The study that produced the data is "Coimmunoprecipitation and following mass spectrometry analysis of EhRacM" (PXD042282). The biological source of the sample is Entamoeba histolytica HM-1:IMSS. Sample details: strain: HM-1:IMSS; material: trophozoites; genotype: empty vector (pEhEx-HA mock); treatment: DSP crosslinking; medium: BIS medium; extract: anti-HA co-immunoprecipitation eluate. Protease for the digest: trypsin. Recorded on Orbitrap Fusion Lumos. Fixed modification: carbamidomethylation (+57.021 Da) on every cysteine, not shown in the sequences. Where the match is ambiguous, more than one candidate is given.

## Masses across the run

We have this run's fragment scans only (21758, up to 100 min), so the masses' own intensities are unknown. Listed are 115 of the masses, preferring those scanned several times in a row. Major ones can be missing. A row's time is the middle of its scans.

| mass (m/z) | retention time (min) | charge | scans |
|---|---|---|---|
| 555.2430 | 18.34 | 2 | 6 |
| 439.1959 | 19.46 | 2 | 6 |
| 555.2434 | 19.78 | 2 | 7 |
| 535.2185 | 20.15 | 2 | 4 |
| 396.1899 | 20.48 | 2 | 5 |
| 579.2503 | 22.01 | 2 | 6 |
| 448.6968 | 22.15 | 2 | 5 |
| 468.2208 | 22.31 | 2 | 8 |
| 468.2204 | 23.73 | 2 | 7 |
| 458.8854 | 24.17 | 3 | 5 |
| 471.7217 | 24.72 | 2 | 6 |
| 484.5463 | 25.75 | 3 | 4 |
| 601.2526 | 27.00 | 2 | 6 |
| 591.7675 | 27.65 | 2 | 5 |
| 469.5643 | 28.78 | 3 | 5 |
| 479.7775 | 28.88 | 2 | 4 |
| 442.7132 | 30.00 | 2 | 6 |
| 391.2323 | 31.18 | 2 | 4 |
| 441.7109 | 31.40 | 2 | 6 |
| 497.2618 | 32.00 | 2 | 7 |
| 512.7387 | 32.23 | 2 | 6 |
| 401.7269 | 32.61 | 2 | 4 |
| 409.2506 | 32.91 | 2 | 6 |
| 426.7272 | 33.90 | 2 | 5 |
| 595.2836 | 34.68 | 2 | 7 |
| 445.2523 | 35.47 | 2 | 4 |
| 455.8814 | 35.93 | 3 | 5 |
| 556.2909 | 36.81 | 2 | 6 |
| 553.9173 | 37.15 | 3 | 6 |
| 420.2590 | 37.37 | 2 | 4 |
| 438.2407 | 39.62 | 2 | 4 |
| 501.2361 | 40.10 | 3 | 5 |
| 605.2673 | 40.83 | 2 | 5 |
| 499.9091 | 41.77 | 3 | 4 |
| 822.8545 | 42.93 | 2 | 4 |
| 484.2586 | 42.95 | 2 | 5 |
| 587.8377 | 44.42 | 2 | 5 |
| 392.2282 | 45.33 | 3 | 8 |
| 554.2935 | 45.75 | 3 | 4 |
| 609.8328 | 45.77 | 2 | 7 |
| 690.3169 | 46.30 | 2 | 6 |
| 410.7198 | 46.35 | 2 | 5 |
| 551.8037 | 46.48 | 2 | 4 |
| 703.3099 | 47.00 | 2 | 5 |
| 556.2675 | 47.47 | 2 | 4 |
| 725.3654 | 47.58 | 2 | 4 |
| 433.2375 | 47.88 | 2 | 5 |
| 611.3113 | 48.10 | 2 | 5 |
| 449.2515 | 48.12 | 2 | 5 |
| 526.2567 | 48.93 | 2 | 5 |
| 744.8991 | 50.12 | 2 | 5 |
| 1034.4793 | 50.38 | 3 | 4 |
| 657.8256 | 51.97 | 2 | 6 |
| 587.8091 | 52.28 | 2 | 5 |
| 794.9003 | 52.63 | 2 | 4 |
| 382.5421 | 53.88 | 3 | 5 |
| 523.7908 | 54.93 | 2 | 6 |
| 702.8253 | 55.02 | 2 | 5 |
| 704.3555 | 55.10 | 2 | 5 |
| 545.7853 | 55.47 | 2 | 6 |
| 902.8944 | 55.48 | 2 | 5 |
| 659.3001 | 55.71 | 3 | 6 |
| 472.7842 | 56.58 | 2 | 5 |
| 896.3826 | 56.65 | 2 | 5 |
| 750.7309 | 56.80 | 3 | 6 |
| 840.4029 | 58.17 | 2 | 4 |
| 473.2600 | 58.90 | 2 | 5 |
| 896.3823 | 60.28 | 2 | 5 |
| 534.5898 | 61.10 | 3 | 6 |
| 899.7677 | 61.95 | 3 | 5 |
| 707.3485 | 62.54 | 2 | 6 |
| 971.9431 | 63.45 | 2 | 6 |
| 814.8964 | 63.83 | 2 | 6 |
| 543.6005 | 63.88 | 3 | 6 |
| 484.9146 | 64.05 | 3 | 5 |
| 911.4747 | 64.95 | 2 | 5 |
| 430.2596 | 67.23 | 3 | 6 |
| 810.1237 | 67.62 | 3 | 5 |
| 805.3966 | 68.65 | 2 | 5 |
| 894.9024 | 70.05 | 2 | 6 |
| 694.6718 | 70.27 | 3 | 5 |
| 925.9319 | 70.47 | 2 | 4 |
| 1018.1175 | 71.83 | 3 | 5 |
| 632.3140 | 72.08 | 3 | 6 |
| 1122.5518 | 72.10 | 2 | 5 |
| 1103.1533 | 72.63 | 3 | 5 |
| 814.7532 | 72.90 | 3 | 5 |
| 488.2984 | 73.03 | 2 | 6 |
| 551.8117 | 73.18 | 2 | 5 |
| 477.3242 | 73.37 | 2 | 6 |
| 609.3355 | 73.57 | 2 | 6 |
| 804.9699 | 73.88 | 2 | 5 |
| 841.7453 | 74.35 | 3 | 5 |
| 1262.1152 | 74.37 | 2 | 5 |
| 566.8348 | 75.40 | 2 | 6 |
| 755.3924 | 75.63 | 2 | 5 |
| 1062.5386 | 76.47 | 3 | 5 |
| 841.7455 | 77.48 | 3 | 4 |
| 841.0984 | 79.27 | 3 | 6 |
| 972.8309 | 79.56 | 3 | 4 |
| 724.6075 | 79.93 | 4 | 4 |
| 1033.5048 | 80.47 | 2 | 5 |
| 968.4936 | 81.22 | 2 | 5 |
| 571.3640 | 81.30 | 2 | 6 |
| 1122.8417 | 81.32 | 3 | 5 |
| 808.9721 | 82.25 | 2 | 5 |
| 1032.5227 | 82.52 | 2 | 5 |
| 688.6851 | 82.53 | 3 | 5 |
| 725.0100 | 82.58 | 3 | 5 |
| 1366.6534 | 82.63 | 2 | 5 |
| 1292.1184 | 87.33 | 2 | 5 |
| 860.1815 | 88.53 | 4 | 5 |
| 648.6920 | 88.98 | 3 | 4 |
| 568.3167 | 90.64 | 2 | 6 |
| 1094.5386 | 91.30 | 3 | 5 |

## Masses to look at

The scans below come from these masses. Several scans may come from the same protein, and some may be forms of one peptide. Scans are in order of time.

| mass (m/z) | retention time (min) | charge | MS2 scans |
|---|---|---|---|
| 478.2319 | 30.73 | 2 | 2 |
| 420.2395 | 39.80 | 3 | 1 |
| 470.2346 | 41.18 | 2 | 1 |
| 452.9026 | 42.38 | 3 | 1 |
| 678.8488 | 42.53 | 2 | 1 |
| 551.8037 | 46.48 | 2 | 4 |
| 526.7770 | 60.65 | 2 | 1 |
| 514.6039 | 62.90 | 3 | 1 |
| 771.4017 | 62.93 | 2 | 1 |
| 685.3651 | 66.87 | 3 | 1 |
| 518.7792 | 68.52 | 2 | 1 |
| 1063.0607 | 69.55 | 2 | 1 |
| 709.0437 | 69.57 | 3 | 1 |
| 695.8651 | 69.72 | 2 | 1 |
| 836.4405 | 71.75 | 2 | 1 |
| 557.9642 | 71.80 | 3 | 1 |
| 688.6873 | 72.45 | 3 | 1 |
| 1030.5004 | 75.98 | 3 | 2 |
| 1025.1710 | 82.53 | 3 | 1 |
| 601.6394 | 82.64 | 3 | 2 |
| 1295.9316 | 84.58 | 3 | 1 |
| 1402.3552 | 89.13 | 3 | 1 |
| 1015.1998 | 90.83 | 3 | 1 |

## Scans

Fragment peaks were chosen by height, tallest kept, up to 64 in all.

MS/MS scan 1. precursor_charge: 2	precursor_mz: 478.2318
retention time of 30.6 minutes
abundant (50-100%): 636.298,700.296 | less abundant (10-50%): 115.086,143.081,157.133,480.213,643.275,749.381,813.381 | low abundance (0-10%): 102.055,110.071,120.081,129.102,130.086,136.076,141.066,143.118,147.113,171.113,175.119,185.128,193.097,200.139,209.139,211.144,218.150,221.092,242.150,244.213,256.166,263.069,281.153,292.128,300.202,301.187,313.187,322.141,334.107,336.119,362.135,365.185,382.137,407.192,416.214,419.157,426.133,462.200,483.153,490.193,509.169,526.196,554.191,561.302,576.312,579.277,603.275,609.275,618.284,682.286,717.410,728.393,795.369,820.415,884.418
Best hit: AAIGYDM(ox)AK
Probability: 99%
Also possible: none
Source protein: Alpha-1,4 glucan phosphorylase (EHI_138380, C4M3I0)
Peak annotations: [(700.296, "y6+"), (636.298, "y6-CH4SO+"), (115.086, "a2+"), (143.081, "b2+"), (749.381, "y7-CH4SO+"), (643.275, "y5+"), (813.381, "y7+"), (157.133, "internal-AI-CO"), (480.213, "y4+"), (579.277, "y5-CH4SO+"), (365.185, "y3+"), (171.113, "internal-IG"), (129.102, "y1-H2O+"), (336.119, "internal-GYD"), (416.214, "y4-CH4SO+"), (301.187, "y3-CH4SO+"), (136.076, "immonium Y"), (147.113, "y1+"), (218.150, "y2+"), (185.128, "internal-AI"), (407.192, "y7++"), (263.069, "internal-DM(ox)"), (483.153, "internal-GYDM(ox)"), (682.286, "y6-H2O+"), (143.118, "internal-IG-CO"), (130.086, "y1-NH3+"), (256.166, "b3+"), (820.415, "y8-CH4SO+"), (462.200, "y4-H2O+"), (242.150, "internal-AIG"), (193.097, "internal-GY-CO"), (884.418, "y8+"), (334.107, "internal-DM(ox)A"), (221.092, "internal-GY"), (426.133, "internal-YDM(ox)"), (200.139, "y2-H2O+"), (795.369, "y7-H2O+"), (322.141, "y5++"), (313.187, "b4+")]

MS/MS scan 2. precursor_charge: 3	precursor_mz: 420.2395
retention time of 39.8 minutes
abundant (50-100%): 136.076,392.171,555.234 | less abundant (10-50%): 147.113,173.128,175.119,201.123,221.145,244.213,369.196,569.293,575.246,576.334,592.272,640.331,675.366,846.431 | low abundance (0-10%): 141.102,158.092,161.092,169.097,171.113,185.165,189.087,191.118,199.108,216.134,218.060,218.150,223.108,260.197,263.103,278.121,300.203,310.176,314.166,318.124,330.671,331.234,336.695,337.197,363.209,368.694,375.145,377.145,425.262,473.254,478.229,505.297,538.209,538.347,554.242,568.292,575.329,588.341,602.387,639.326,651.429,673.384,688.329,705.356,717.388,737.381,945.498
Best hit: LSLVEESTPKR
Probability: 90%
Also possible: none
Source protein: Alpha-1,4 glucan phosphorylase (EHI_138380, C4M3I0)
Peak annotations: [(175.119, "y1+"), (173.128, "a2+"), (201.123, "b2+"), (846.431, "y7+"), (588.341, "y5+"), (717.388, "y6+"), (158.092, "y1-NH3+"), (473.254, "y8++"), (945.498, "y8+")]

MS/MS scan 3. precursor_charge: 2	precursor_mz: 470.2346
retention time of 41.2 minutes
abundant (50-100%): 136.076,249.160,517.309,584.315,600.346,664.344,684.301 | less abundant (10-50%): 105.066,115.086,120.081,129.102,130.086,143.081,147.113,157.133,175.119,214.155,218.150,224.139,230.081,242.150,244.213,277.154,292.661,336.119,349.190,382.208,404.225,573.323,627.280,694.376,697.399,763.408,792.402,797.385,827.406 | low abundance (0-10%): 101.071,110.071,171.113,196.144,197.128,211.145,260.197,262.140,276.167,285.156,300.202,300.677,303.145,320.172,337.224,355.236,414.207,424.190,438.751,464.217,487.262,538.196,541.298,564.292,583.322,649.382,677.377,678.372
Relative to scan 1, this peptide measures about 15.99 Da lighter. Recurring here: scan 1's b2+, y1+ and y2+. Shifted by that mass: scan 1's y3+ to 349.190, y4+ to 464.217, y5+ to 627.280, y6+ to 684.301, y7+ to 797.385.
Best hit: AAIGYDMAK
Probability: 99%
Also possible: none
Source protein: Alpha-1,4 glucan phosphorylase (EHI_138380, C4M3I0)
Peak annotations: [(136.076, "immonium Y"), (684.301, "y6+"), (115.086, "a2+"), (147.113, "y1+"), (129.102, "y1-H2O+"), (797.385, "y7+"), (143.081, "b2+"), (130.086, "y1-NH3+"), (242.150, "internal-AIG"), (336.119, "internal-GYD"), (349.190, "y3+"), (627.280, "y5+"), (218.150, "y2+"), (464.217, "y4+")]
Likely co-fragmented peptide: LYM(ox)LQTR/2 at m/z 470.75, with y1+ 175.119, y2+ 276.167, b2+ 277.154, y3+ 404.225, b3+ 424.190, y4+ 517.309, y5+ 664.344, y6+ 827.406

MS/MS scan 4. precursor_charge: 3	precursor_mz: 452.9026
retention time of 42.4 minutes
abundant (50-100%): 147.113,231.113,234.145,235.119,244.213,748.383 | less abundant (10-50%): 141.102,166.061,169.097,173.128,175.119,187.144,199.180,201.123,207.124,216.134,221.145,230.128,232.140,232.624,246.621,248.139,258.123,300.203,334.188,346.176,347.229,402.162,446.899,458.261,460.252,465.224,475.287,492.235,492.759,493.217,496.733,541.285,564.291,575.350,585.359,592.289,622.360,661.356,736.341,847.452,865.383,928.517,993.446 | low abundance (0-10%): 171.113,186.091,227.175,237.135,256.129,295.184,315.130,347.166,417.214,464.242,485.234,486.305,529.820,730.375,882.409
Best hit: QFPHVSGEQLSK
Probability: 99%
Also possible: none
Source protein: Alpha-1,4 glucan phosphorylase (EHI_138380, C4M3I0)
Peak annotations: [(748.383, "y7+"), (147.113, "y1+"), (235.119, "internal-PH"), (234.145, "y2+"), (492.235, "b4-H2O+"), (847.452, "y8+"), (246.621, "b4-H2O++"), (492.759, "y9++"), (207.124, "internal-PH-CO"), (347.229, "y3+"), (541.285, "y10++"), (493.217, "b4-NH3+"), (661.356, "y6+"), (458.261, "y4-NH3+"), (173.128, "internal-LS-CO"), (258.123, "b2-H2O+"), (993.446, "b9-NH3+"), (216.134, "y2-H2O+"), (865.383, "b8-NH3+"), (248.139, "a2+"), (446.899, "prec-H2O+++"), (496.733, "b9-H2O++"), (736.341, "b7-NH3+"), (592.289, "b5-NH3+"), (475.287, "y4+"), (402.162, "internal-SGEQ"), (334.188, "internal-PHV"), (201.123, "internal-LS"), (315.130, "internal-GEQ"), (237.135, "internal-HV"), (730.375, "y7-H2O+"), (882.409, "b8+")]

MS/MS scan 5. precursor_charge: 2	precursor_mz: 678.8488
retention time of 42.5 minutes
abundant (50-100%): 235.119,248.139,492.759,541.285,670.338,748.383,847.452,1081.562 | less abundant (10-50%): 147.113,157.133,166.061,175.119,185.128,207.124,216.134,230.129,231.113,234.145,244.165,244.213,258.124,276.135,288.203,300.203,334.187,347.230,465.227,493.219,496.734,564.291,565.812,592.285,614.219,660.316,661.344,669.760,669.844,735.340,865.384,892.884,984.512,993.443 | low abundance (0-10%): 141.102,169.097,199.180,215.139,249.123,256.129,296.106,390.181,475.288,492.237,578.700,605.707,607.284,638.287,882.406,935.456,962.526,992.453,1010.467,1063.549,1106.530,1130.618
Same neutral mass as scan 4, in a different charge state and at about the same time. Recurring here: that scan's y1+, y2+, y3+, y4+, y7+, y8+, y9++ and y10++.
Best hit: QFPHVSGEQLSK
Probability: 99%
Also possible: none
Source protein: Alpha-1,4 glucan phosphorylase (EHI_138380, C4M3I0)
Peak annotations: [(1081.562, "y10+"), (541.285, "y10++"), (748.383, "y7+"), (847.452, "y8+"), (235.119, "internal-PH"), (248.139, "a2+"), (670.338, "prec-NH3++"), (492.759, "y9++"), (234.145, "y2+"), (147.113, "y1+"), (669.844, "prec-H2O++"), (993.443, "b9-NH3+"), (258.124, "b2-H2O+"), (984.512, "y9+"), (493.219, "b4-NH3+"), (207.124, "internal-PH-CO"), (276.135, "b2+"), (865.384, "b8-NH3+"), (334.187, "internal-PHV"), (592.285, "b5-NH3+"), (347.230, "y3+"), (216.134, "y2-H2O+"), (496.734, "b9-H2O++"), (607.284, "internal-PHVSGE"), (475.288, "y4+"), (882.406, "b8+"), (992.453, "b9-H2O+"), (1063.549, "y10-H2O+"), (492.237, "b4-H2O+"), (1010.467, "b9+"), (1106.530, "b10-NH3+")]

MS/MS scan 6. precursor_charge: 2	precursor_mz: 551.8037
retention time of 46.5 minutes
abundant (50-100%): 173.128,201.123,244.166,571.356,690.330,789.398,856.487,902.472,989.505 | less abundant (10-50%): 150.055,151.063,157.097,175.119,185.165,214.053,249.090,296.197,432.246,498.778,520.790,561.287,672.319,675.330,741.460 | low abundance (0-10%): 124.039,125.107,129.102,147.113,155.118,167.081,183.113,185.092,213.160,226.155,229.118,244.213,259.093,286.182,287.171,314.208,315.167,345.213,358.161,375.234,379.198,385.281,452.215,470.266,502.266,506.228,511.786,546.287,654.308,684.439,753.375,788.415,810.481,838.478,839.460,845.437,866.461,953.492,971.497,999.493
Relative to scan 2, this peptide measures about 156.10 Da lighter. Shared peaks include that scan's b2+. Shifted by that mass: scan 2's y5+ to 432.246 (y4+ here), y6+ to 561.287 (y5+ here), y7+ to 690.330 (y6+ here), y8+ to 789.398 (y7+ here).
Best hit: LSLVEESTPK
Probability: 99%
Also possible: none
Source protein: Alpha-1,4 glucan phosphorylase (EHI_138380, C4M3I0)
Peak annotations: [(690.330, "y6+"), (789.398, "y7+"), (173.128, "a2+"), (244.166, "y2+"), (201.123, "b2+"), (296.197, "b3-H2O+"), (185.165, "internal-LV-CO"), (561.287, "y5+"), (432.246, "y4+"), (672.319, "y6-H2O+"), (213.160, "internal-LV"), (345.213, "y3+"), (183.113, "b2-H2O+"), (147.113, "y1+"), (971.497, "y9-H2O+"), (226.155, "y2-H2O+"), (129.102, "y1-H2O+"), (314.208, "b3+"), (229.118, "internal-VE"), (358.161, "internal-VEE"), (259.093, "internal-EE")]

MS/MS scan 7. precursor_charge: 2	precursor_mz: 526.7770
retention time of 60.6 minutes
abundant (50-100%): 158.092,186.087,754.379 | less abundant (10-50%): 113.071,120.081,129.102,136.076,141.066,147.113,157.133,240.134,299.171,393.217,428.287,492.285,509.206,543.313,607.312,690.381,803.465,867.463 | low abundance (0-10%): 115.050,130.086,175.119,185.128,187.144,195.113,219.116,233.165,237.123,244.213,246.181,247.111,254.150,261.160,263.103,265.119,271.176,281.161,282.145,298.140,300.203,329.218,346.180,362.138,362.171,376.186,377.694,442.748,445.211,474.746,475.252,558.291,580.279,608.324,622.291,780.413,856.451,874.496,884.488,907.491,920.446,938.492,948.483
Best hit: NALFDVM(ox)VK
Probability: 99%
Also possible: none
Source protein: Alpha-1,4 glucan phosphorylase (EHI_138380, C4M3I0)
Peak annotations: [(158.092, "a2+"), (186.087, "b2+"), (754.379, "y6+"), (690.381, "y6-CH4SO+"), (120.081, "immonium F"), (299.171, "b3+"), (607.312, "y5+"), (803.465, "y7-CH4SO+"), (867.463, "y7+"), (492.285, "y4+"), (393.217, "y3+"), (543.313, "y5-CH4SO+"), (509.206, "internal-FDVM(ox)"), (428.287, "y4-CH4SO+"), (129.102, "y1-H2O+"), (147.113, "y1+"), (157.133, "internal-AL-CO"), (329.218, "y3-CH4SO+"), (282.145, "b3-NH3+"), (246.181, "y2+"), (362.138, "internal-DVM(ox)"), (362.171, "internal-FDV"), (233.165, "internal-LF-CO"), (281.161, "b3-H2O+"), (376.186, "y3-NH3+"), (247.111, "internal-VM(ox)"), (475.252, "internal-LFDV"), (130.086, "y1-NH3+"), (185.128, "internal-AL"), (219.116, "internal-VM(ox)-CO"), (263.103, "internal-FD"), (938.492, "y8+"), (261.160, "internal-LF"), (271.176, "a3+"), (377.694, "y6++"), (346.180, "internal-VM(ox)V")]

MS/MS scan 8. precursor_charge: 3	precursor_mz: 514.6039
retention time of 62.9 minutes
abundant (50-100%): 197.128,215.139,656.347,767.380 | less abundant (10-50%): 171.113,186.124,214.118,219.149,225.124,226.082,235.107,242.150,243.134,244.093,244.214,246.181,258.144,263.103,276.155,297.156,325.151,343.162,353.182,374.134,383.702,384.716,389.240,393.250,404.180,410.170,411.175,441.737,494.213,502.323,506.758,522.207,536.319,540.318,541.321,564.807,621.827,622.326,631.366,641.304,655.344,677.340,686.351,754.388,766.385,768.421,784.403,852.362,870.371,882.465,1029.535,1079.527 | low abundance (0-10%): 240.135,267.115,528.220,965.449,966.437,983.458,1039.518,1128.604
Best hit: GLENVFNHELIEK
Probability: 99%
Also possible: none
Source protein: Alpha-1,4 glucan phosphorylase (EHI_138380, C4M3I0)
Peak annotations: [(171.113, "b2+"), (1029.535, "y8+"), (276.155, "y2+"), (258.144, "y2-H2O+"), (882.465, "y7+"), (677.340, "y11-H2O++"), (631.366, "y5+"), (686.351, "y11++"), (622.326, "y10++ isotope"), (441.737, "y7++"), (502.323, "y4+"), (564.807, "y9++"), (768.421, "y6+"), (621.827, "y10++"), (389.240, "y3+"), (343.162, "internal-ENV"), (325.151, "internal-ENV-H2O"), (506.758, "y8-NH3++"), (384.716, "y6++"), (528.220, "internal-FNHE"), (1128.604, "y9+")]

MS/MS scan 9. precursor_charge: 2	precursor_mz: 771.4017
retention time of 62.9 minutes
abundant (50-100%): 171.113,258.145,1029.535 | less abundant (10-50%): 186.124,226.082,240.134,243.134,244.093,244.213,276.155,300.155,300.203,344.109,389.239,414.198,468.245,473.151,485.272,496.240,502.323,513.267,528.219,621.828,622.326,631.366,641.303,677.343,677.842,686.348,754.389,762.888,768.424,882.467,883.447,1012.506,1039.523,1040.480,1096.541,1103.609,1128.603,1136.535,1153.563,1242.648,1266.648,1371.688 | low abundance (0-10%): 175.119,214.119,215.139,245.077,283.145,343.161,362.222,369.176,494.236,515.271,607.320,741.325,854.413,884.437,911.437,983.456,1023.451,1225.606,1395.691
Same neutral mass as scan 8, at another charge and at about the same time. Recurring here: scan 8's y4+, y5+, y6+, y7+, y8+, y9+, y10++ and y11++.
Best hit: GLENVFNHELIEK
Probability: 99%
Also possible: none
Source protein: Alpha-1,4 glucan phosphorylase (EHI_138380, C4M3I0)
Peak annotations: [(1029.535, "y8+"), (171.113, "b2+"), (258.145, "y2-H2O+"), (276.155, "y2+"), (882.467, "y7+"), (244.093, "internal-EN"), (1153.563, "b10+"), (768.424, "y6+"), (1040.480, "b9+"), (1242.648, "y10+"), (1128.603, "y9+"), (502.323, "y4+"), (883.447, "a8+"), (389.239, "y3+"), (414.198, "b4+"), (300.155, "b3+"), (1266.648, "b11+"), (226.082, "internal-EN-H2O"), (631.366, "y5+"), (513.267, "b5+"), (528.219, "internal-FNHE"), (622.326, "y10++ isotope"), (186.124, "internal-NV-CO"), (686.348, "y11++"), (1371.688, "y11+"), (496.240, "b5-NH3+"), (1012.506, "y8-NH3+"), (485.272, "a5+"), (762.888, "prec-NH3++"), (621.828, "y10++"), (677.842, "y11-NH3++"), (243.134, "internal-LE"), (677.343, "y11-H2O++"), (1136.535, "b10-NH3+"), (1395.691, "b12+"), (494.236, "internal-NHEL"), (911.437, "b8+"), (215.139, "internal-LE-CO"), (214.119, "internal-NV"), (343.161, "internal-ENV"), (1023.451, "b9-NH3+"), (515.271, "y8++")]

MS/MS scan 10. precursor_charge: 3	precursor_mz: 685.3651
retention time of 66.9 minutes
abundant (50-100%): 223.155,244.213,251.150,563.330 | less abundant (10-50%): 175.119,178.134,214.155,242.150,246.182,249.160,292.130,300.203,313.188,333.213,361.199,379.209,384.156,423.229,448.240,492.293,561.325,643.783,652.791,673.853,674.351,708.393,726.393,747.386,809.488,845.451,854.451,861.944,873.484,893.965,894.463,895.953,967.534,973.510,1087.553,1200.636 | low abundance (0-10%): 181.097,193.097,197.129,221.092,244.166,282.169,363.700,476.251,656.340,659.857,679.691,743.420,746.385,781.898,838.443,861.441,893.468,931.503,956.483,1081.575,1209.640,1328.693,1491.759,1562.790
Best hit: HLQLAYQINQHFLDSVK
Probability: 99%
Also possible: none
Source protein: Alpha-1,4 glucan phosphorylase (EHI_138380, C4M3I0)
Peak annotations: [(251.150, "b2+"), (223.155, "a2+"), (563.330, "b5+"), (854.451, "b7+"), (1087.553, "y9+"), (845.451, "y7+"), (708.393, "y6+"), (361.199, "b3-H2O+"), (726.393, "b6+"), (333.213, "y3+"), (242.150, "internal-LQ"), (1200.636, "y10+"), (492.293, "b4+"), (292.130, "internal-YQ"), (561.325, "y5+"), (379.209, "b3+"), (214.155, "internal-LQ-CO"), (448.240, "y4+"), (894.463, "y15-NH3++ isotope"), (313.188, "internal-QLA"), (674.351, "b11++ isotope"), (246.182, "y2+"), (893.965, "y15-NH3++"), (967.534, "b8+"), (895.953, "b15-H2O++"), (423.229, "y7++"), (861.944, "b14++ isotope"), (673.853, "b11++"), (973.510, "y8+"), (747.386, "b12++"), (1328.693, "y11+"), (1491.759, "y12+"), (679.691, "prec-NH3+++"), (1209.640, "b10+"), (861.441, "b14++"), (1562.790, "y13+"), (656.340, "y11-NH3++"), (476.251, "internal-QLAY"), (781.898, "y13++"), (746.385, "y12++"), (956.483, "y8-NH3+"), (363.700, "b6++"), (1081.575, "b9+"), (838.443, "y14++"), (893.468, "y15-H2O++"), (282.169, "b5++")]

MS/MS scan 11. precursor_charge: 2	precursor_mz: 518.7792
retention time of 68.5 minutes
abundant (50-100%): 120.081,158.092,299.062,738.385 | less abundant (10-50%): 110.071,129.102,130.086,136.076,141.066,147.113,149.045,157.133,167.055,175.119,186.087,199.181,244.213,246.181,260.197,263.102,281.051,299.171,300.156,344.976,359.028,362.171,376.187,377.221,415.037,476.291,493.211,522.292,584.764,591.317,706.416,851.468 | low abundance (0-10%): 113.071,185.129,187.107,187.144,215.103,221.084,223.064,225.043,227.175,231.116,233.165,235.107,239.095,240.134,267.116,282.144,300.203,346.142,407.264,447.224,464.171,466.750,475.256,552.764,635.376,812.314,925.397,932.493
Relative to scan 7, this peptide measures about 16.00 Da lighter. The peaks in common include scan 7's b2+, b3+, y1+ and y2+. Moved by the same mass: scan 7's y3+ to 377.221, y4+ to 476.291, y5+ to 591.317, y6+ to 738.385, y7+ to 851.468.
Best hit: NALFDVMVK
Probability: 99%
Also possible: none
Source protein: Alpha-1,4 glucan phosphorylase (EHI_138380, C4M3I0)
Peak annotations: [(158.092, "a2+"), (120.081, "immonium F"), (738.385, "y6+"), (129.102, "y1-H2O+"), (186.087, "b2+"), (147.113, "y1+"), (851.468, "y7+"), (362.171, "internal-FDV"), (376.187, "internal-LFD"), (130.086, "y1-NH3+"), (299.171, "b3+"), (591.317, "y5+"), (246.181, "y2+"), (476.291, "y4+"), (377.221, "y3+"), (493.211, "internal-FDVM"), (346.142, "internal-DVM"), (475.256, "internal-LFDV"), (447.224, "internal-ALFD"), (282.144, "b3-NH3+")]

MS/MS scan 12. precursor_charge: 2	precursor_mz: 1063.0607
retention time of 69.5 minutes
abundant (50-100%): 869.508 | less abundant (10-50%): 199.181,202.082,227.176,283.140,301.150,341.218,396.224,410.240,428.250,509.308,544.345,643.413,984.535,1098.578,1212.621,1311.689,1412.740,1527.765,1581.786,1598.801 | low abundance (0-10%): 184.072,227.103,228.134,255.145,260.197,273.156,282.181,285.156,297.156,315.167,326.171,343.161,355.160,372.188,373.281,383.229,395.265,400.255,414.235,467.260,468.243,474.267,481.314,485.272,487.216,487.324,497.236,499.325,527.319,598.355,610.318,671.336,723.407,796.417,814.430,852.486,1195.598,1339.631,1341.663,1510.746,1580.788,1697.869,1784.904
Best hit: LINSVADTVNNDPEVGNLLK
Probability: 99%
Also possible: none
Source protein: Alpha-1,4 glucan phosphorylase (EHI_138380, C4M3I0)
Peak annotations: [(869.508, "y8+"), (1598.801, "y15+"), (1212.621, "y11+"), (544.345, "y5+"), (199.181, "a2+"), (410.240, "b4-H2O+"), (227.176, "b2+"), (1527.765, "y14+"), (428.250, "b4+"), (341.218, "b3+"), (1311.689, "y12+"), (643.413, "y6+"), (509.308, "b5-H2O+"), (301.150, "internal-NSV"), (1412.740, "y13+"), (283.140, "internal-NSV-H2O"), (984.535, "y9+"), (1098.578, "y10+"), (202.082, "internal-NS"), (1581.786, "b15+"), (260.197, "y2+"), (414.235, "internal-INSV"), (499.325, "a5+"), (610.318, "internal-PEVGNL"), (1195.598, "y11-NH3+"), (372.188, "internal-NSVA"), (852.486, "y8-NH3+"), (228.134, "internal-IN"), (1510.746, "y14-NH3+"), (297.156, "internal-INS-H2O"), (285.156, "internal-GNL"), (527.319, "b5+"), (1697.869, "y16+"), (487.324, "y4+"), (1580.788, "y15-H2O+"), (373.281, "y3+"), (814.430, "b8+"), (184.072, "internal-NS-H2O"), (1784.904, "y17+"), (326.171, "internal-PEV"), (315.167, "internal-INS"), (497.236, "internal-PEVGN"), (400.255, "a4+"), (796.417, "b8-H2O+"), (598.355, "b6+"), (227.103, "internal-PE")]

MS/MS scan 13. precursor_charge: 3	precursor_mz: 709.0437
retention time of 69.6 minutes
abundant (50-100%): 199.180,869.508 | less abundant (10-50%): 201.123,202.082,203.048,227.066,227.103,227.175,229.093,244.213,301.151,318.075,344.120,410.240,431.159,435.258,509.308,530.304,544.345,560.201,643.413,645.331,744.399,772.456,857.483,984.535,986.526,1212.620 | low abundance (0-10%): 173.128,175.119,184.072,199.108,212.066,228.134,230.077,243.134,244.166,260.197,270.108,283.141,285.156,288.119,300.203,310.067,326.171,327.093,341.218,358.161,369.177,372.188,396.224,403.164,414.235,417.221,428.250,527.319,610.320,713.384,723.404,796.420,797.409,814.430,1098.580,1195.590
Same neutral mass as scan 12, in a different charge state and at about the same time. Recurring here: that scan's b8+, y2+, y5+, y6+, y8+, y9+, y10+ and y11+.
Best hit: LINSVADTVNNDPEVGNLLK
Probability: 99%
Also possible: none
Source protein: Alpha-1,4 glucan phosphorylase (EHI_138380, C4M3I0)
Peak annotations: [(869.508, "y8+"), (199.180, "a2+"), (435.258, "y8++"), (544.345, "y5+"), (643.413, "y6+"), (227.175, "b2+"), (201.123, "internal-TV"), (1212.620, "y11+"), (227.103, "internal-PE"), (984.535, "y9+"), (772.456, "y7+"), (229.093, "internal-NN"), (344.120, "internal-NND"), (410.240, "b4-H2O+"), (509.308, "b5-H2O+"), (202.082, "internal-NS"), (301.151, "internal-NSV"), (610.320, "internal-PEVGNL"), (283.141, "internal-NSV-H2O"), (341.218, "b3+"), (260.197, "y2+"), (1098.580, "y10+"), (428.250, "b4+"), (814.430, "b8+"), (796.420, "b8-H2O+"), (244.166, "y4++"), (1195.590, "y11-NH3+"), (199.108, "internal-PE-CO"), (527.319, "b5+"), (288.119, "internal-ADT"), (326.171, "internal-PEV"), (285.156, "internal-GNL"), (173.128, "internal-TV-CO"), (184.072, "internal-NS-H2O"), (230.077, "internal-ND"), (713.384, "b7+"), (270.108, "internal-ADT-H2O"), (372.188, "internal-NSVA"), (414.235, "internal-INSV"), (228.134, "internal-IN"), (797.409, "b8-NH3+")]

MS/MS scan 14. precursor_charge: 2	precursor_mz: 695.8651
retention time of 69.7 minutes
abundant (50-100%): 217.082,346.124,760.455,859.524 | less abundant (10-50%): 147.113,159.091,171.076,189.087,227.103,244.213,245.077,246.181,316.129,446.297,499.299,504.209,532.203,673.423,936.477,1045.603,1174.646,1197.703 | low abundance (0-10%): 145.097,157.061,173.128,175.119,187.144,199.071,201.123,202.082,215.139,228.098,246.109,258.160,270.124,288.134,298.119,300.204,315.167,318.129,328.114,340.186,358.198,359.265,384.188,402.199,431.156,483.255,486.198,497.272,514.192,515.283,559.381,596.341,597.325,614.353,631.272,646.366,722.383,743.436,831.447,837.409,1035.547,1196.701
Best hit: TDEWVSNLSLVK
Probability: 99%
Also possible: none
Source protein: Alpha-1,4 glucan phosphorylase (EHI_138380, C4M3I0)
Peak annotations: [(760.455, "y7+"), (217.082, "b2+"), (859.524, "y8+"), (346.124, "b3+"), (159.091, "immonium W"), (1045.603, "y9+"), (189.087, "a2+"), (147.113, "y1+"), (446.297, "y4+"), (532.203, "b4+"), (246.181, "y2+"), (673.423, "y6+"), (1174.646, "y10+"), (316.129, "internal-EW"), (245.077, "internal-DE"), (504.209, "a4+"), (298.119, "internal-EW-H2O"), (359.265, "y3+"), (288.134, "internal-EW-CO"), (328.114, "b3-H2O+"), (559.381, "y5+"), (201.123, "internal-LS"), (631.272, "b5+"), (743.436, "y7-NH3+"), (431.156, "internal-DEW"), (199.071, "b2-H2O+"), (315.167, "internal-SNL"), (202.082, "internal-SN"), (402.199, "internal-SNLS"), (173.128, "internal-LS-CO"), (514.192, "b4-H2O+"), (318.129, "a3+")]
Likely co-fragmented peptide: SGTLEINELM(ox)M(ox)GQFPGGIR/3 at m/z 694.67, with y1+ 175.119, b3+ 246.109, y5+ 499.299, y6+ 646.366, y8+ 831.447

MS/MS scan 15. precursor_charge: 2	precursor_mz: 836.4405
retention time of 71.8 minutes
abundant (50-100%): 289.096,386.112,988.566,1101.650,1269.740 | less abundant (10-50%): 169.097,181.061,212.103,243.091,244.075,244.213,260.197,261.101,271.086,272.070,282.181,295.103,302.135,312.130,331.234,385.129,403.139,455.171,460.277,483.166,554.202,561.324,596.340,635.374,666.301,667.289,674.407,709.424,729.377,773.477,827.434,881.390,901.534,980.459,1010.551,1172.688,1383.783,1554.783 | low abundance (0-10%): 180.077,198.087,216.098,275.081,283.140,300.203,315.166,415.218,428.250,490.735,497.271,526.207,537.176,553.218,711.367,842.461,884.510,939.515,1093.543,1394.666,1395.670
Best hit: QCNPALSQVITEAIK
Probability: 99%
Also possible: none
Source protein: Alpha-1,4 glucan phosphorylase (EHI_138380, C4M3I0)
Peak annotations: [(988.566, "y9+"), (1269.740, "y12+"), (386.112, "b3-NH3+"), (289.096, "b2+"), (1101.650, "y10+"), (483.166, "b4-NH3+"), (827.434, "prec-H2O++"), (561.324, "y5+"), (272.070, "b2-NH3+"), (674.407, "y6+"), (1383.783, "y13+"), (554.202, "b5-NH3+"), (403.139, "b3+"), (385.129, "b3-H2O+"), (773.477, "y7+"), (901.534, "y8+"), (1172.688, "y11+"), (169.097, "internal-PA"), (271.086, "b2-H2O+"), (635.374, "y12++"), (331.234, "y3+"), (260.197, "y2+"), (596.340, "internal-PALSQV"), (460.277, "y4+"), (212.103, "internal-NP"), (666.301, "b6-H2O+"), (302.135, "internal-TEA"), (261.101, "a2+"), (282.181, "internal-PAL"), (667.289, "b6-NH3+"), (881.390, "b8-H2O+"), (980.459, "b9-H2O+"), (198.087, "internal-SQ-H2O"), (315.166, "internal-SQV"), (553.218, "b5-H2O+"), (283.140, "internal-NPA"), (497.271, "internal-PALSQ"), (428.250, "internal-LSQV"), (275.081, "internal-CN"), (1395.670, "b13-H2O+ isotope"), (1394.666, "b13-H2O+"), (415.218, "internal-ITEA"), (216.098, "internal-SQ"), (884.510, "y8-NH3+"), (1093.543, "b10-H2O+")]

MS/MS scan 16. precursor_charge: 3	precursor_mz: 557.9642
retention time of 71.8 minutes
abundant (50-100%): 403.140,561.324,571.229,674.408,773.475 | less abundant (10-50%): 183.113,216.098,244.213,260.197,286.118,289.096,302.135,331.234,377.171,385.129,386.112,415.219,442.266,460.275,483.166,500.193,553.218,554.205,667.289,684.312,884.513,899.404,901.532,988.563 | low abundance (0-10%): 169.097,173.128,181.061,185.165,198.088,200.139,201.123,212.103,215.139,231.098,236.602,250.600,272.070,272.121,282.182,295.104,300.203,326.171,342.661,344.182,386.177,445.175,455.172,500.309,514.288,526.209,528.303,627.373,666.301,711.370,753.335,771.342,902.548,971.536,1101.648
The same neutral mass as scan 15, in a different charge state and at about the same time. The peaks in common include that scan's y3+, y4+, y5+, y6+, y7+, y8+, y9+ and y10+.
Best hit: QCNPALSQVITEAIK
Probability: 99%
Also possible: none
Source protein: Alpha-1,4 glucan phosphorylase (EHI_138380, C4M3I0)
Peak annotations: [(674.408, "y6+"), (571.229, "b5+"), (561.324, "y5+"), (773.475, "y7+"), (403.140, "b3+"), (216.098, "internal-SQ"), (415.219, "internal-ITEA"), (302.135, "internal-TEA"), (684.312, "b6+"), (553.218, "b5-H2O+"), (500.193, "b4+"), (988.563, "y9+"), (386.112, "b3-NH3+"), (289.096, "b2+"), (884.513, "y8-NH3+"), (483.166, "b4-NH3+"), (442.266, "y4-H2O+"), (554.205, "b5-NH3+"), (260.197, "y2+"), (331.234, "y3+"), (460.275, "y4+"), (901.532, "y8+"), (385.129, "b3-H2O+"), (667.289, "b6-NH3+"), (183.113, "internal-LS-H2O"), (899.404, "b8+"), (272.070, "b2-NH3+"), (198.088, "internal-SQ-H2O"), (215.139, "internal-IT"), (326.171, "internal-ITE-H2O"), (169.097, "internal-PA"), (231.098, "internal-TE"), (753.335, "b7-H2O+"), (666.301, "b6-H2O+"), (344.182, "internal-ITE"), (201.123, "internal-LS"), (1101.648, "y10+"), (212.103, "internal-NP"), (771.342, "b7+"), (282.182, "internal-PAL"), (971.536, "y9-NH3+"), (173.128, "internal-LS-CO")]

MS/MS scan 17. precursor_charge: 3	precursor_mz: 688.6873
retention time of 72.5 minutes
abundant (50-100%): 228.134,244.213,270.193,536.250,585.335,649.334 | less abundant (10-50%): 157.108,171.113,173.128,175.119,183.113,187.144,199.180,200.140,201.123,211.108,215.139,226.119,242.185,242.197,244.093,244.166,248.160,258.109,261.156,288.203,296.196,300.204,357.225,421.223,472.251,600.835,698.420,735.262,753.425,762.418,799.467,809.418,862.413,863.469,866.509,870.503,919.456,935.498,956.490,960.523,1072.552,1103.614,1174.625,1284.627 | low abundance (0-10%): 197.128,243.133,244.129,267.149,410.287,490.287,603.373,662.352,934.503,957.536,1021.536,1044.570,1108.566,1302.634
Best hit: LKQEYFFSSATILDVM(ox)R
Probability: 99%
Also possible: none
Source protein: Alpha-1,4 glucan phosphorylase (EHI_138380, C4M3I0)
Peak annotations: [(649.334, "y5+"), (585.335, "y5-CH4SO+"), (536.250, "y4+"), (799.467, "y7-CH4SO+"), (472.251, "y4-CH4SO+"), (863.469, "y7+"), (698.420, "y6-CH4SO+"), (175.119, "y1+"), (762.418, "y6+"), (809.418, "b6+"), (421.223, "y3+"), (357.225, "y3-CH4SO+"), (157.108, "y1-H2O+"), (956.490, "b7+"), (1284.627, "b11-H2O+"), (870.503, "y8-CH4SO+"), (242.185, "b2+"), (935.498, "y8+ isotope"), (662.352, "b5+"), (934.503, "y8+"), (957.536, "y9-CH4SO+"), (1044.570, "y10-CH4SO+"), (1302.634, "b11+"), (1021.536, "y9+"), (1108.566, "y10+")]

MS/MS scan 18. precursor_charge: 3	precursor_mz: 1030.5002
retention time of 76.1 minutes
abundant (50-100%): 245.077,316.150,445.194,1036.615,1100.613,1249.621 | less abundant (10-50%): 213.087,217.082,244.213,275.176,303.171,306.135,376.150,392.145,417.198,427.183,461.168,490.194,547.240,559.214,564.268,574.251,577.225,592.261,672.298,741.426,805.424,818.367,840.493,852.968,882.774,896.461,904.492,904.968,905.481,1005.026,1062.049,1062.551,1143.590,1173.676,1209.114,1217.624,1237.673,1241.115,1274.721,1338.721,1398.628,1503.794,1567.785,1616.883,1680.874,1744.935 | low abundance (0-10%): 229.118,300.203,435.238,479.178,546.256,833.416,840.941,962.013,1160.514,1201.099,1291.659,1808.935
Best hit: SIDEFPDYNSIQLNDTHPVVGALELM(ox)R
Probability: 99%
Also possible: none
Source protein: Alpha-1,4 glucan phosphorylase (EHI_138380, C4M3I0)
Peak annotations: [(1100.613, "y10+"), (316.150, "b3+"), (1036.615, "y10-CH4SO+"), (1249.621, "y22++"), (445.194, "b4+"), (1217.624, "y22-CH4SO++"), (392.145, "internal-DEF"), (805.424, "y7+"), (417.198, "a4+"), (564.268, "a5+"), (1062.551, "y19++ isotope"), (741.426, "y7-CH4SO+"), (490.194, "internal-PDYN"), (1338.721, "y12+"), (1503.794, "y14-CH4SO+"), (1241.115, "y22-NH3++"), (904.492, "y8+"), (1274.721, "y12-CH4SO+"), (376.150, "internal-PDY"), (904.968, "y16++"), (427.183, "b4-H2O+"), (1567.785, "y14+"), (1143.590, "y20++"), (1005.026, "y18++"), (577.225, "internal-PDYNS"), (1237.673, "y11+"), (840.493, "y8-CH4SO+"), (1616.883, "y15-CH4SO+"), (1744.935, "y16-CH4SO+"), (896.461, "y16-NH3++"), (1062.049, "y19++"), (1173.676, "y11-CH4SO+"), (592.261, "b5+"), (1680.874, "y15+"), (574.251, "b5-H2O+"), (1201.099, "y21++"), (435.238, "y3+"), (840.941, "y15++"), (1808.935, "y16+")]

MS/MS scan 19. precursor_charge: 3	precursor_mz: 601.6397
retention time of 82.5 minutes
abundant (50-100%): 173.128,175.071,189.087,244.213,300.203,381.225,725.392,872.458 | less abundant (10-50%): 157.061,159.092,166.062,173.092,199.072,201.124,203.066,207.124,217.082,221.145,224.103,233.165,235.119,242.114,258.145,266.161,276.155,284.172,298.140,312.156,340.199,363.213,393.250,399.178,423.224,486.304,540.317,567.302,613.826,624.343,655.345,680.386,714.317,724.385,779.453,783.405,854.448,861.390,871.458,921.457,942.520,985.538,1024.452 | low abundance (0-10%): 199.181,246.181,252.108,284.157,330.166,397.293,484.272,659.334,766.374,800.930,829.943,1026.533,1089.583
Best hit: DSLFNHFYVLWPHK
Probability: 99%
Also possible: none
Source protein: Alpha-1,4 glucan phosphorylase (EHI_138380, C4M3I0)
Peak annotations: [(381.225, "y3+"), (175.071, "a2+"), (159.092, "immonium W"), (203.066, "b2+"), (284.172, "y2+"), (363.213, "y3-H2O+"), (298.140, "b3-H2O+"), (567.302, "y4+"), (266.161, "y2-H2O+"), (942.520, "y7+"), (399.178, "internal-FNH"), (680.386, "y5+"), (1024.452, "b8+"), (779.453, "y6+"), (861.390, "b7+"), (613.826, "y9++"), (714.317, "b6+"), (800.930, "y12++"), (1089.583, "y8+"), (284.157, "y4++")]
Likely co-fragmented peptide: DTLFTSLFEK/2 at m/z 600.81, with b2+ 217.082, y2+ 276.155, b3+ 330.166, y3+ 423.224, y6+ 724.385, y7+ 871.458

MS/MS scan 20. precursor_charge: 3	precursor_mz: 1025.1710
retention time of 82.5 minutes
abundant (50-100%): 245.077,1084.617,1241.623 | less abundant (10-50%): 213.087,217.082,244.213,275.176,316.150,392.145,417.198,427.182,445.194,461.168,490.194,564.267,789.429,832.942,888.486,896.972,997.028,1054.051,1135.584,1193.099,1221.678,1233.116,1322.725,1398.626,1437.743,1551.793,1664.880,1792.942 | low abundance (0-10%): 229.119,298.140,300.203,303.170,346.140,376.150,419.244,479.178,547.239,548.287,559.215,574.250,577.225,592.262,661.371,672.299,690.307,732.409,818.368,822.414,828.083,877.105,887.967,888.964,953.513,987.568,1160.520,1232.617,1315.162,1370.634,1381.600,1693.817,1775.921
Against scan 18, the neutral mass is about 15.99 Da lighter. Recurring here: that scan's b3+, b4+ and b5+. Moved by the same mass: scan 18's y3+ to 419.244, y7+ to 789.429, y10+ to 1084.617, y11+ to 1221.678, y12+ to 1322.725.
Best hit: SIDEFPDYNSIQLNDTHPVVGALELMR
Probability: 99%
Also possible: none
Source protein: Alpha-1,4 glucan phosphorylase (EHI_138380, C4M3I0)
Peak annotations: [(1084.617, "y10+"), (1241.623, "y22++"), (245.077, "internal-DE"), (316.150, "b3+"), (445.194, "b4+"), (789.429, "y7+"), (1322.725, "y12+"), (1233.116, "y22-NH3++"), (392.145, "internal-DEF"), (1551.793, "y14+"), (1135.584, "y20++"), (1664.880, "y15+"), (1221.678, "y11+"), (213.087, "internal-PD"), (896.972, "y16++"), (997.028, "y18++"), (1792.942, "y16+"), (417.198, "a4+"), (490.194, "internal-PDYN"), (1054.051, "y19++"), (1437.743, "y13+"), (427.182, "b4-H2O+"), (564.267, "a5+"), (832.942, "y15++"), (217.082, "internal-DT"), (1193.099, "y21++"), (376.150, "internal-PDY"), (577.225, "internal-PDYNS"), (953.513, "y17++"), (1315.162, "y23++"), (419.244, "y3+"), (574.250, "b5-H2O+"), (987.568, "y9+"), (1775.921, "y16-NH3+"), (1232.617, "y22-H2O++"), (298.140, "b3-H2O+"), (690.307, "internal-PDYNSI"), (887.967, "y16-H2O++"), (548.287, "y4+"), (661.371, "y5+"), (732.409, "y6+"), (229.119, "internal-ID"), (592.262, "b5+")]

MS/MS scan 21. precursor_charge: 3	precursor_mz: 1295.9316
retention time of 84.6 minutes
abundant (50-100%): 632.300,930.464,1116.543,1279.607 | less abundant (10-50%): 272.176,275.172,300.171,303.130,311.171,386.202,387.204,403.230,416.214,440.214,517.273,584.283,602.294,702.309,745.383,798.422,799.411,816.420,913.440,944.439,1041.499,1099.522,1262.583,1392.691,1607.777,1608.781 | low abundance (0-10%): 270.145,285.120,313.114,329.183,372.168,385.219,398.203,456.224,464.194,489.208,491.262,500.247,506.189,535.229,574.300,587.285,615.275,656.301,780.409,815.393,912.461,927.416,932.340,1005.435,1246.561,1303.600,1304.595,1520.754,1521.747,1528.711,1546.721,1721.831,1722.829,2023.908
Best hit: LWSSQPVNEFDLEGFNGDENSQIYWNALDNQQK
Probability: 99%
Also possible: none
Source protein: Alpha-1,4 glucan phosphorylase (EHI_138380, C4M3I0)
Peak annotations: [(1279.607, "y10+"), (930.464, "y8+"), (1116.543, "y9+"), (632.300, "y5+"), (300.171, "b2+"), (517.273, "y4+"), (816.420, "y7+"), (745.383, "y6+"), (1392.691, "y11+"), (702.309, "internal-PVNEFD"), (602.294, "b5+"), (387.204, "b3+"), (272.176, "a2+"), (440.214, "internal-PVNE"), (1262.583, "y10-NH3+"), (913.440, "y8-NH3+"), (584.283, "b5-H2O+"), (311.171, "internal-PVN"), (275.172, "y2+"), (386.202, "y3-NH3+"), (1608.781, "y13+ isotope"), (1099.522, "y9-NH3+"), (798.422, "b7+"), (1041.499, "b9+"), (403.230, "y3+"), (1607.777, "y13+"), (303.130, "internal-SSQ"), (1521.747, "y12+ isotope"), (385.219, "y3-H2O+"), (456.224, "b4-H2O+"), (587.285, "internal-PVNEF"), (500.247, "y4-NH3+"), (615.275, "y5-NH3+"), (1304.595, "b11+ isotope"), (1303.600, "b11+"), (912.461, "b8+"), (535.229, "internal-YWNA"), (372.168, "internal-WNA"), (506.189, "internal-NEFD"), (1722.829, "y14+ isotope"), (329.183, "internal-SQI"), (1520.754, "y12+"), (574.300, "a5+"), (489.208, "internal-WSSQ"), (464.194, "internal-YWN"), (285.120, "internal-SSQ-H2O"), (780.409, "b7-H2O+"), (1528.711, "b13-NH3+"), (1721.831, "y14+")]

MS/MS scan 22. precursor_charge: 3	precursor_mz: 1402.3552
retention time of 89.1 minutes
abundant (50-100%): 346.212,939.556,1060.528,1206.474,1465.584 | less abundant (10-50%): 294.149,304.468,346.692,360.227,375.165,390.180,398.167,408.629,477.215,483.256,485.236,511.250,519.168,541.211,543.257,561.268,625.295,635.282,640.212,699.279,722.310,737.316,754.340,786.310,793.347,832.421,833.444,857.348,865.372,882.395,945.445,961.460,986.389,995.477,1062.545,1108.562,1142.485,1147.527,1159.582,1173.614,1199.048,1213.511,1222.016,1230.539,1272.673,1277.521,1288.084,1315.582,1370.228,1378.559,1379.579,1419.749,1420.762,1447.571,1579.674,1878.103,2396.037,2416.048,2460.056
Best hit: VVFIPNYSVSLAEVIIPANDINEQISTAGYEASGTSCM(ox)K via the M+1 peak
Probability: 90%
Also possible: none
Source protein: Alpha-1,4 glucan phosphorylase (EHI_138380, C4M3I0)
Peak annotations: [(346.212, "b3+"), (1465.584, "y14+"), (1206.474, "y11+"), (857.348, "y8+"), (1230.539, "y23++"), (1378.559, "y13+"), (398.167, "internal-PAND"), (1277.521, "y12+"), (2460.056, "y23+"), (699.279, "y6+"), (786.310, "y7+"), (986.389, "y9+"), (541.211, "y4+"), (793.347, "y8-CH4SO+"), (561.268, "internal-PNYSV"), (1420.762, "b13+ isotope"), (635.282, "y6-CH4SO+"), (375.165, "internal-PNY"), (511.250, "internal-PANDI"), (1222.016, "y23-NH3++"), (360.227, "internal-VFI"), (833.444, "b7+"), (722.310, "y7-CH4SO+"), (625.295, "internal-PANDIN"), (1447.571, "y14-H2O+"), (1213.511, "y12-CH4SO+"), (1419.749, "b13+"), (390.180, "y3-CH4SO+"), (485.236, "internal-INEQ"), (477.215, "y4-CH4SO+"), (294.149, "y2+")]

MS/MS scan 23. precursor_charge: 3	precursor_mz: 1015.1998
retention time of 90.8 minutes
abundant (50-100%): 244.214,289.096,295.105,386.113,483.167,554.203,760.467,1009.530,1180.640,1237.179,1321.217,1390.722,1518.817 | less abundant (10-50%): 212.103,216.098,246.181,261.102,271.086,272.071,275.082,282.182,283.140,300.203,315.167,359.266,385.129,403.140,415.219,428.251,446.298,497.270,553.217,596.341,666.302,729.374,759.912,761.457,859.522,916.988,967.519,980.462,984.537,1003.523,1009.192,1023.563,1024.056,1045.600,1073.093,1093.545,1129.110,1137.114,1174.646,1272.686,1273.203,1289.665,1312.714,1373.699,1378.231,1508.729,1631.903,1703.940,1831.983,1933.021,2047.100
Compared with scan 16, this peptide measures about 1371.71 Da heavier. Recurring here: that scan's b2+ and b3+. Moved by the same mass: that scan's y2+ to 1631.903 (y14+ here), y4+ to 1831.983 (y16+ here), y5+ to 1933.021 (y17+ here).
Best hit: QCNPALSQVITEAIKTDEWVSNLSLVK
Probability: 99%
Also possible: none
Source protein: Alpha-1,4 glucan phosphorylase (EHI_138380, C4M3I0)
Peak annotations: [(386.113, "b3-NH3+"), (1180.640, "y21++"), (1009.530, "prec-NH3+++"), (1321.217, "y24++"), (289.096, "b2+"), (1390.722, "y12+"), (554.203, "b5-NH3+"), (1518.817, "y13+"), (483.167, "b4-NH3+"), (1237.179, "y22++"), (403.140, "b3+"), (446.298, "y4+"), (272.071, "b2-NH3+"), (1024.056, "y18++ isotope"), (1045.600, "y9+"), (1009.192, "prec-H2O+++"), (385.129, "b3-H2O+"), (1631.903, "y14+"), (1933.021, "y17+"), (1174.646, "y10+"), (759.912, "y13++"), (1289.665, "y11+"), (216.098, "internal-SQ"), (859.522, "y8+"), (1831.983, "y16+"), (980.462, "b9-H2O+"), (212.103, "internal-NP"), (359.266, "y3+"), (1137.114, "y20++"), (271.086, "b2-H2O+"), (315.167, "internal-SQV"), (1093.545, "b10-H2O+"), (596.341, "internal-PALSQV"), (415.219, "internal-ITEA"), (497.270, "internal-PALSQ"), (1023.563, "y18++"), (1312.714, "y24-NH3++"), (261.102, "a2+"), (246.181, "y2+"), (1073.093, "y19++"), (1508.729, "b14-NH3+"), (428.251, "internal-LSQV"), (1373.699, "y12-NH3+"), (553.217, "b5-H2O+"), (275.082, "internal-CN"), (282.182, "internal-PAL"), (283.140, "internal-NPA"), (666.302, "b6-H2O+")]

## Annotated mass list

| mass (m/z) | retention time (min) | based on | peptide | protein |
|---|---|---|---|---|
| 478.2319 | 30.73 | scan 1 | AAIGYDM(ox)AK | Alpha-1,4 glucan phosphorylase (C4M3I0) |
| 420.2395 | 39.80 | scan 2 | LSLVEESTPKR | Alpha-1,4 glucan phosphorylase (C4M3I0) |
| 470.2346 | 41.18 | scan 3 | AAIGYDMAK | Alpha-1,4 glucan phosphorylase (C4M3I0) |
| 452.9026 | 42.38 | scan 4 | QFPHVSGEQLSK | Alpha-1,4 glucan phosphorylase (C4M3I0) |
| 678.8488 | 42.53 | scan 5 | QFPHVSGEQLSK | Alpha-1,4 glucan phosphorylase (C4M3I0) |
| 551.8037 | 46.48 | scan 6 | LSLVEESTPK | Alpha-1,4 glucan phosphorylase (C4M3I0) |
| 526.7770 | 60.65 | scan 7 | NALFDVM(ox)VK | Alpha-1,4 glucan phosphorylase (C4M3I0) |
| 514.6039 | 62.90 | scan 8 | GLENVFNHELIEK | Alpha-1,4 glucan phosphorylase (C4M3I0) |
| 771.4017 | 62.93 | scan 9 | GLENVFNHELIEK | Alpha-1,4 glucan phosphorylase (C4M3I0) |
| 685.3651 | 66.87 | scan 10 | HLQLAYQINQHFLDSVK | Alpha-1,4 glucan phosphorylase (C4M3I0) |
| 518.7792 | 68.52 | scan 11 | NALFDVMVK | Alpha-1,4 glucan phosphorylase (C4M3I0) |
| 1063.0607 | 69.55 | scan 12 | LINSVADTVNNDPEVGNLLK | Alpha-1,4 glucan phosphorylase (C4M3I0) |
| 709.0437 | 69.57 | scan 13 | LINSVADTVNNDPEVGNLLK | Alpha-1,4 glucan phosphorylase (C4M3I0) |
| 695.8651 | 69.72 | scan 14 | TDEWVSNLSLVK | Alpha-1,4 glucan phosphorylase (C4M3I0) |
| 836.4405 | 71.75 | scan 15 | QCNPALSQVITEAIK | Alpha-1,4 glucan phosphorylase (C4M3I0) |
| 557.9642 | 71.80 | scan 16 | QCNPALSQVITEAIK | Alpha-1,4 glucan phosphorylase (C4M3I0) |
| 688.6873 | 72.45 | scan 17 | LKQEYFFSSATILDVM(ox)R | Alpha-1,4 glucan phosphorylase (C4M3I0) |
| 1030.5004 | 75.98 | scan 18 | SIDEFPDYNSIQLNDTHPVVGALELM(ox)R | Alpha-1,4 glucan phosphorylase (C4M3I0) |
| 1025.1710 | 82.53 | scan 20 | SIDEFPDYNSIQLNDTHPVVGALELMR | Alpha-1,4 glucan phosphorylase (C4M3I0) |
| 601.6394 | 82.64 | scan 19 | DSLFNHFYVLWPHK | Alpha-1,4 glucan phosphorylase (C4M3I0) |
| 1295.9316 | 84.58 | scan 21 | LWSSQPVNEFDLEGFNGDENSQIYWNALDNQQK | Alpha-1,4 glucan phosphorylase (C4M3I0) |
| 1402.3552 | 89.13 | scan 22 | VVFIPNYSVSLAEVIIPANDINEQISTAGYEASGTSCM(ox)K via the M+1 peak | Alpha-1,4 glucan phosphorylase (C4M3I0) |
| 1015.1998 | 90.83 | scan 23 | QCNPALSQVITEAIKTDEWVSNLSLVK | Alpha-1,4 glucan phosphorylase (C4M3I0) |

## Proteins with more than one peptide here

- Scans 1, 2, 3, 4, 5, 6, 7, 8, 9, 10, 11, 12, 13, 14, 15, 16, 17, 18, 19, 20, 21, 22 and 23: 16 peptides of Alpha-1,4 glucan phosphorylase (EHI_138380, C4M3I0). These scans cover residues 272-304, 326-342, 350-376, 424-440, 442-464, 491-504, 520-559, 588-596, 640-648 and 653-711 of its 867 residues.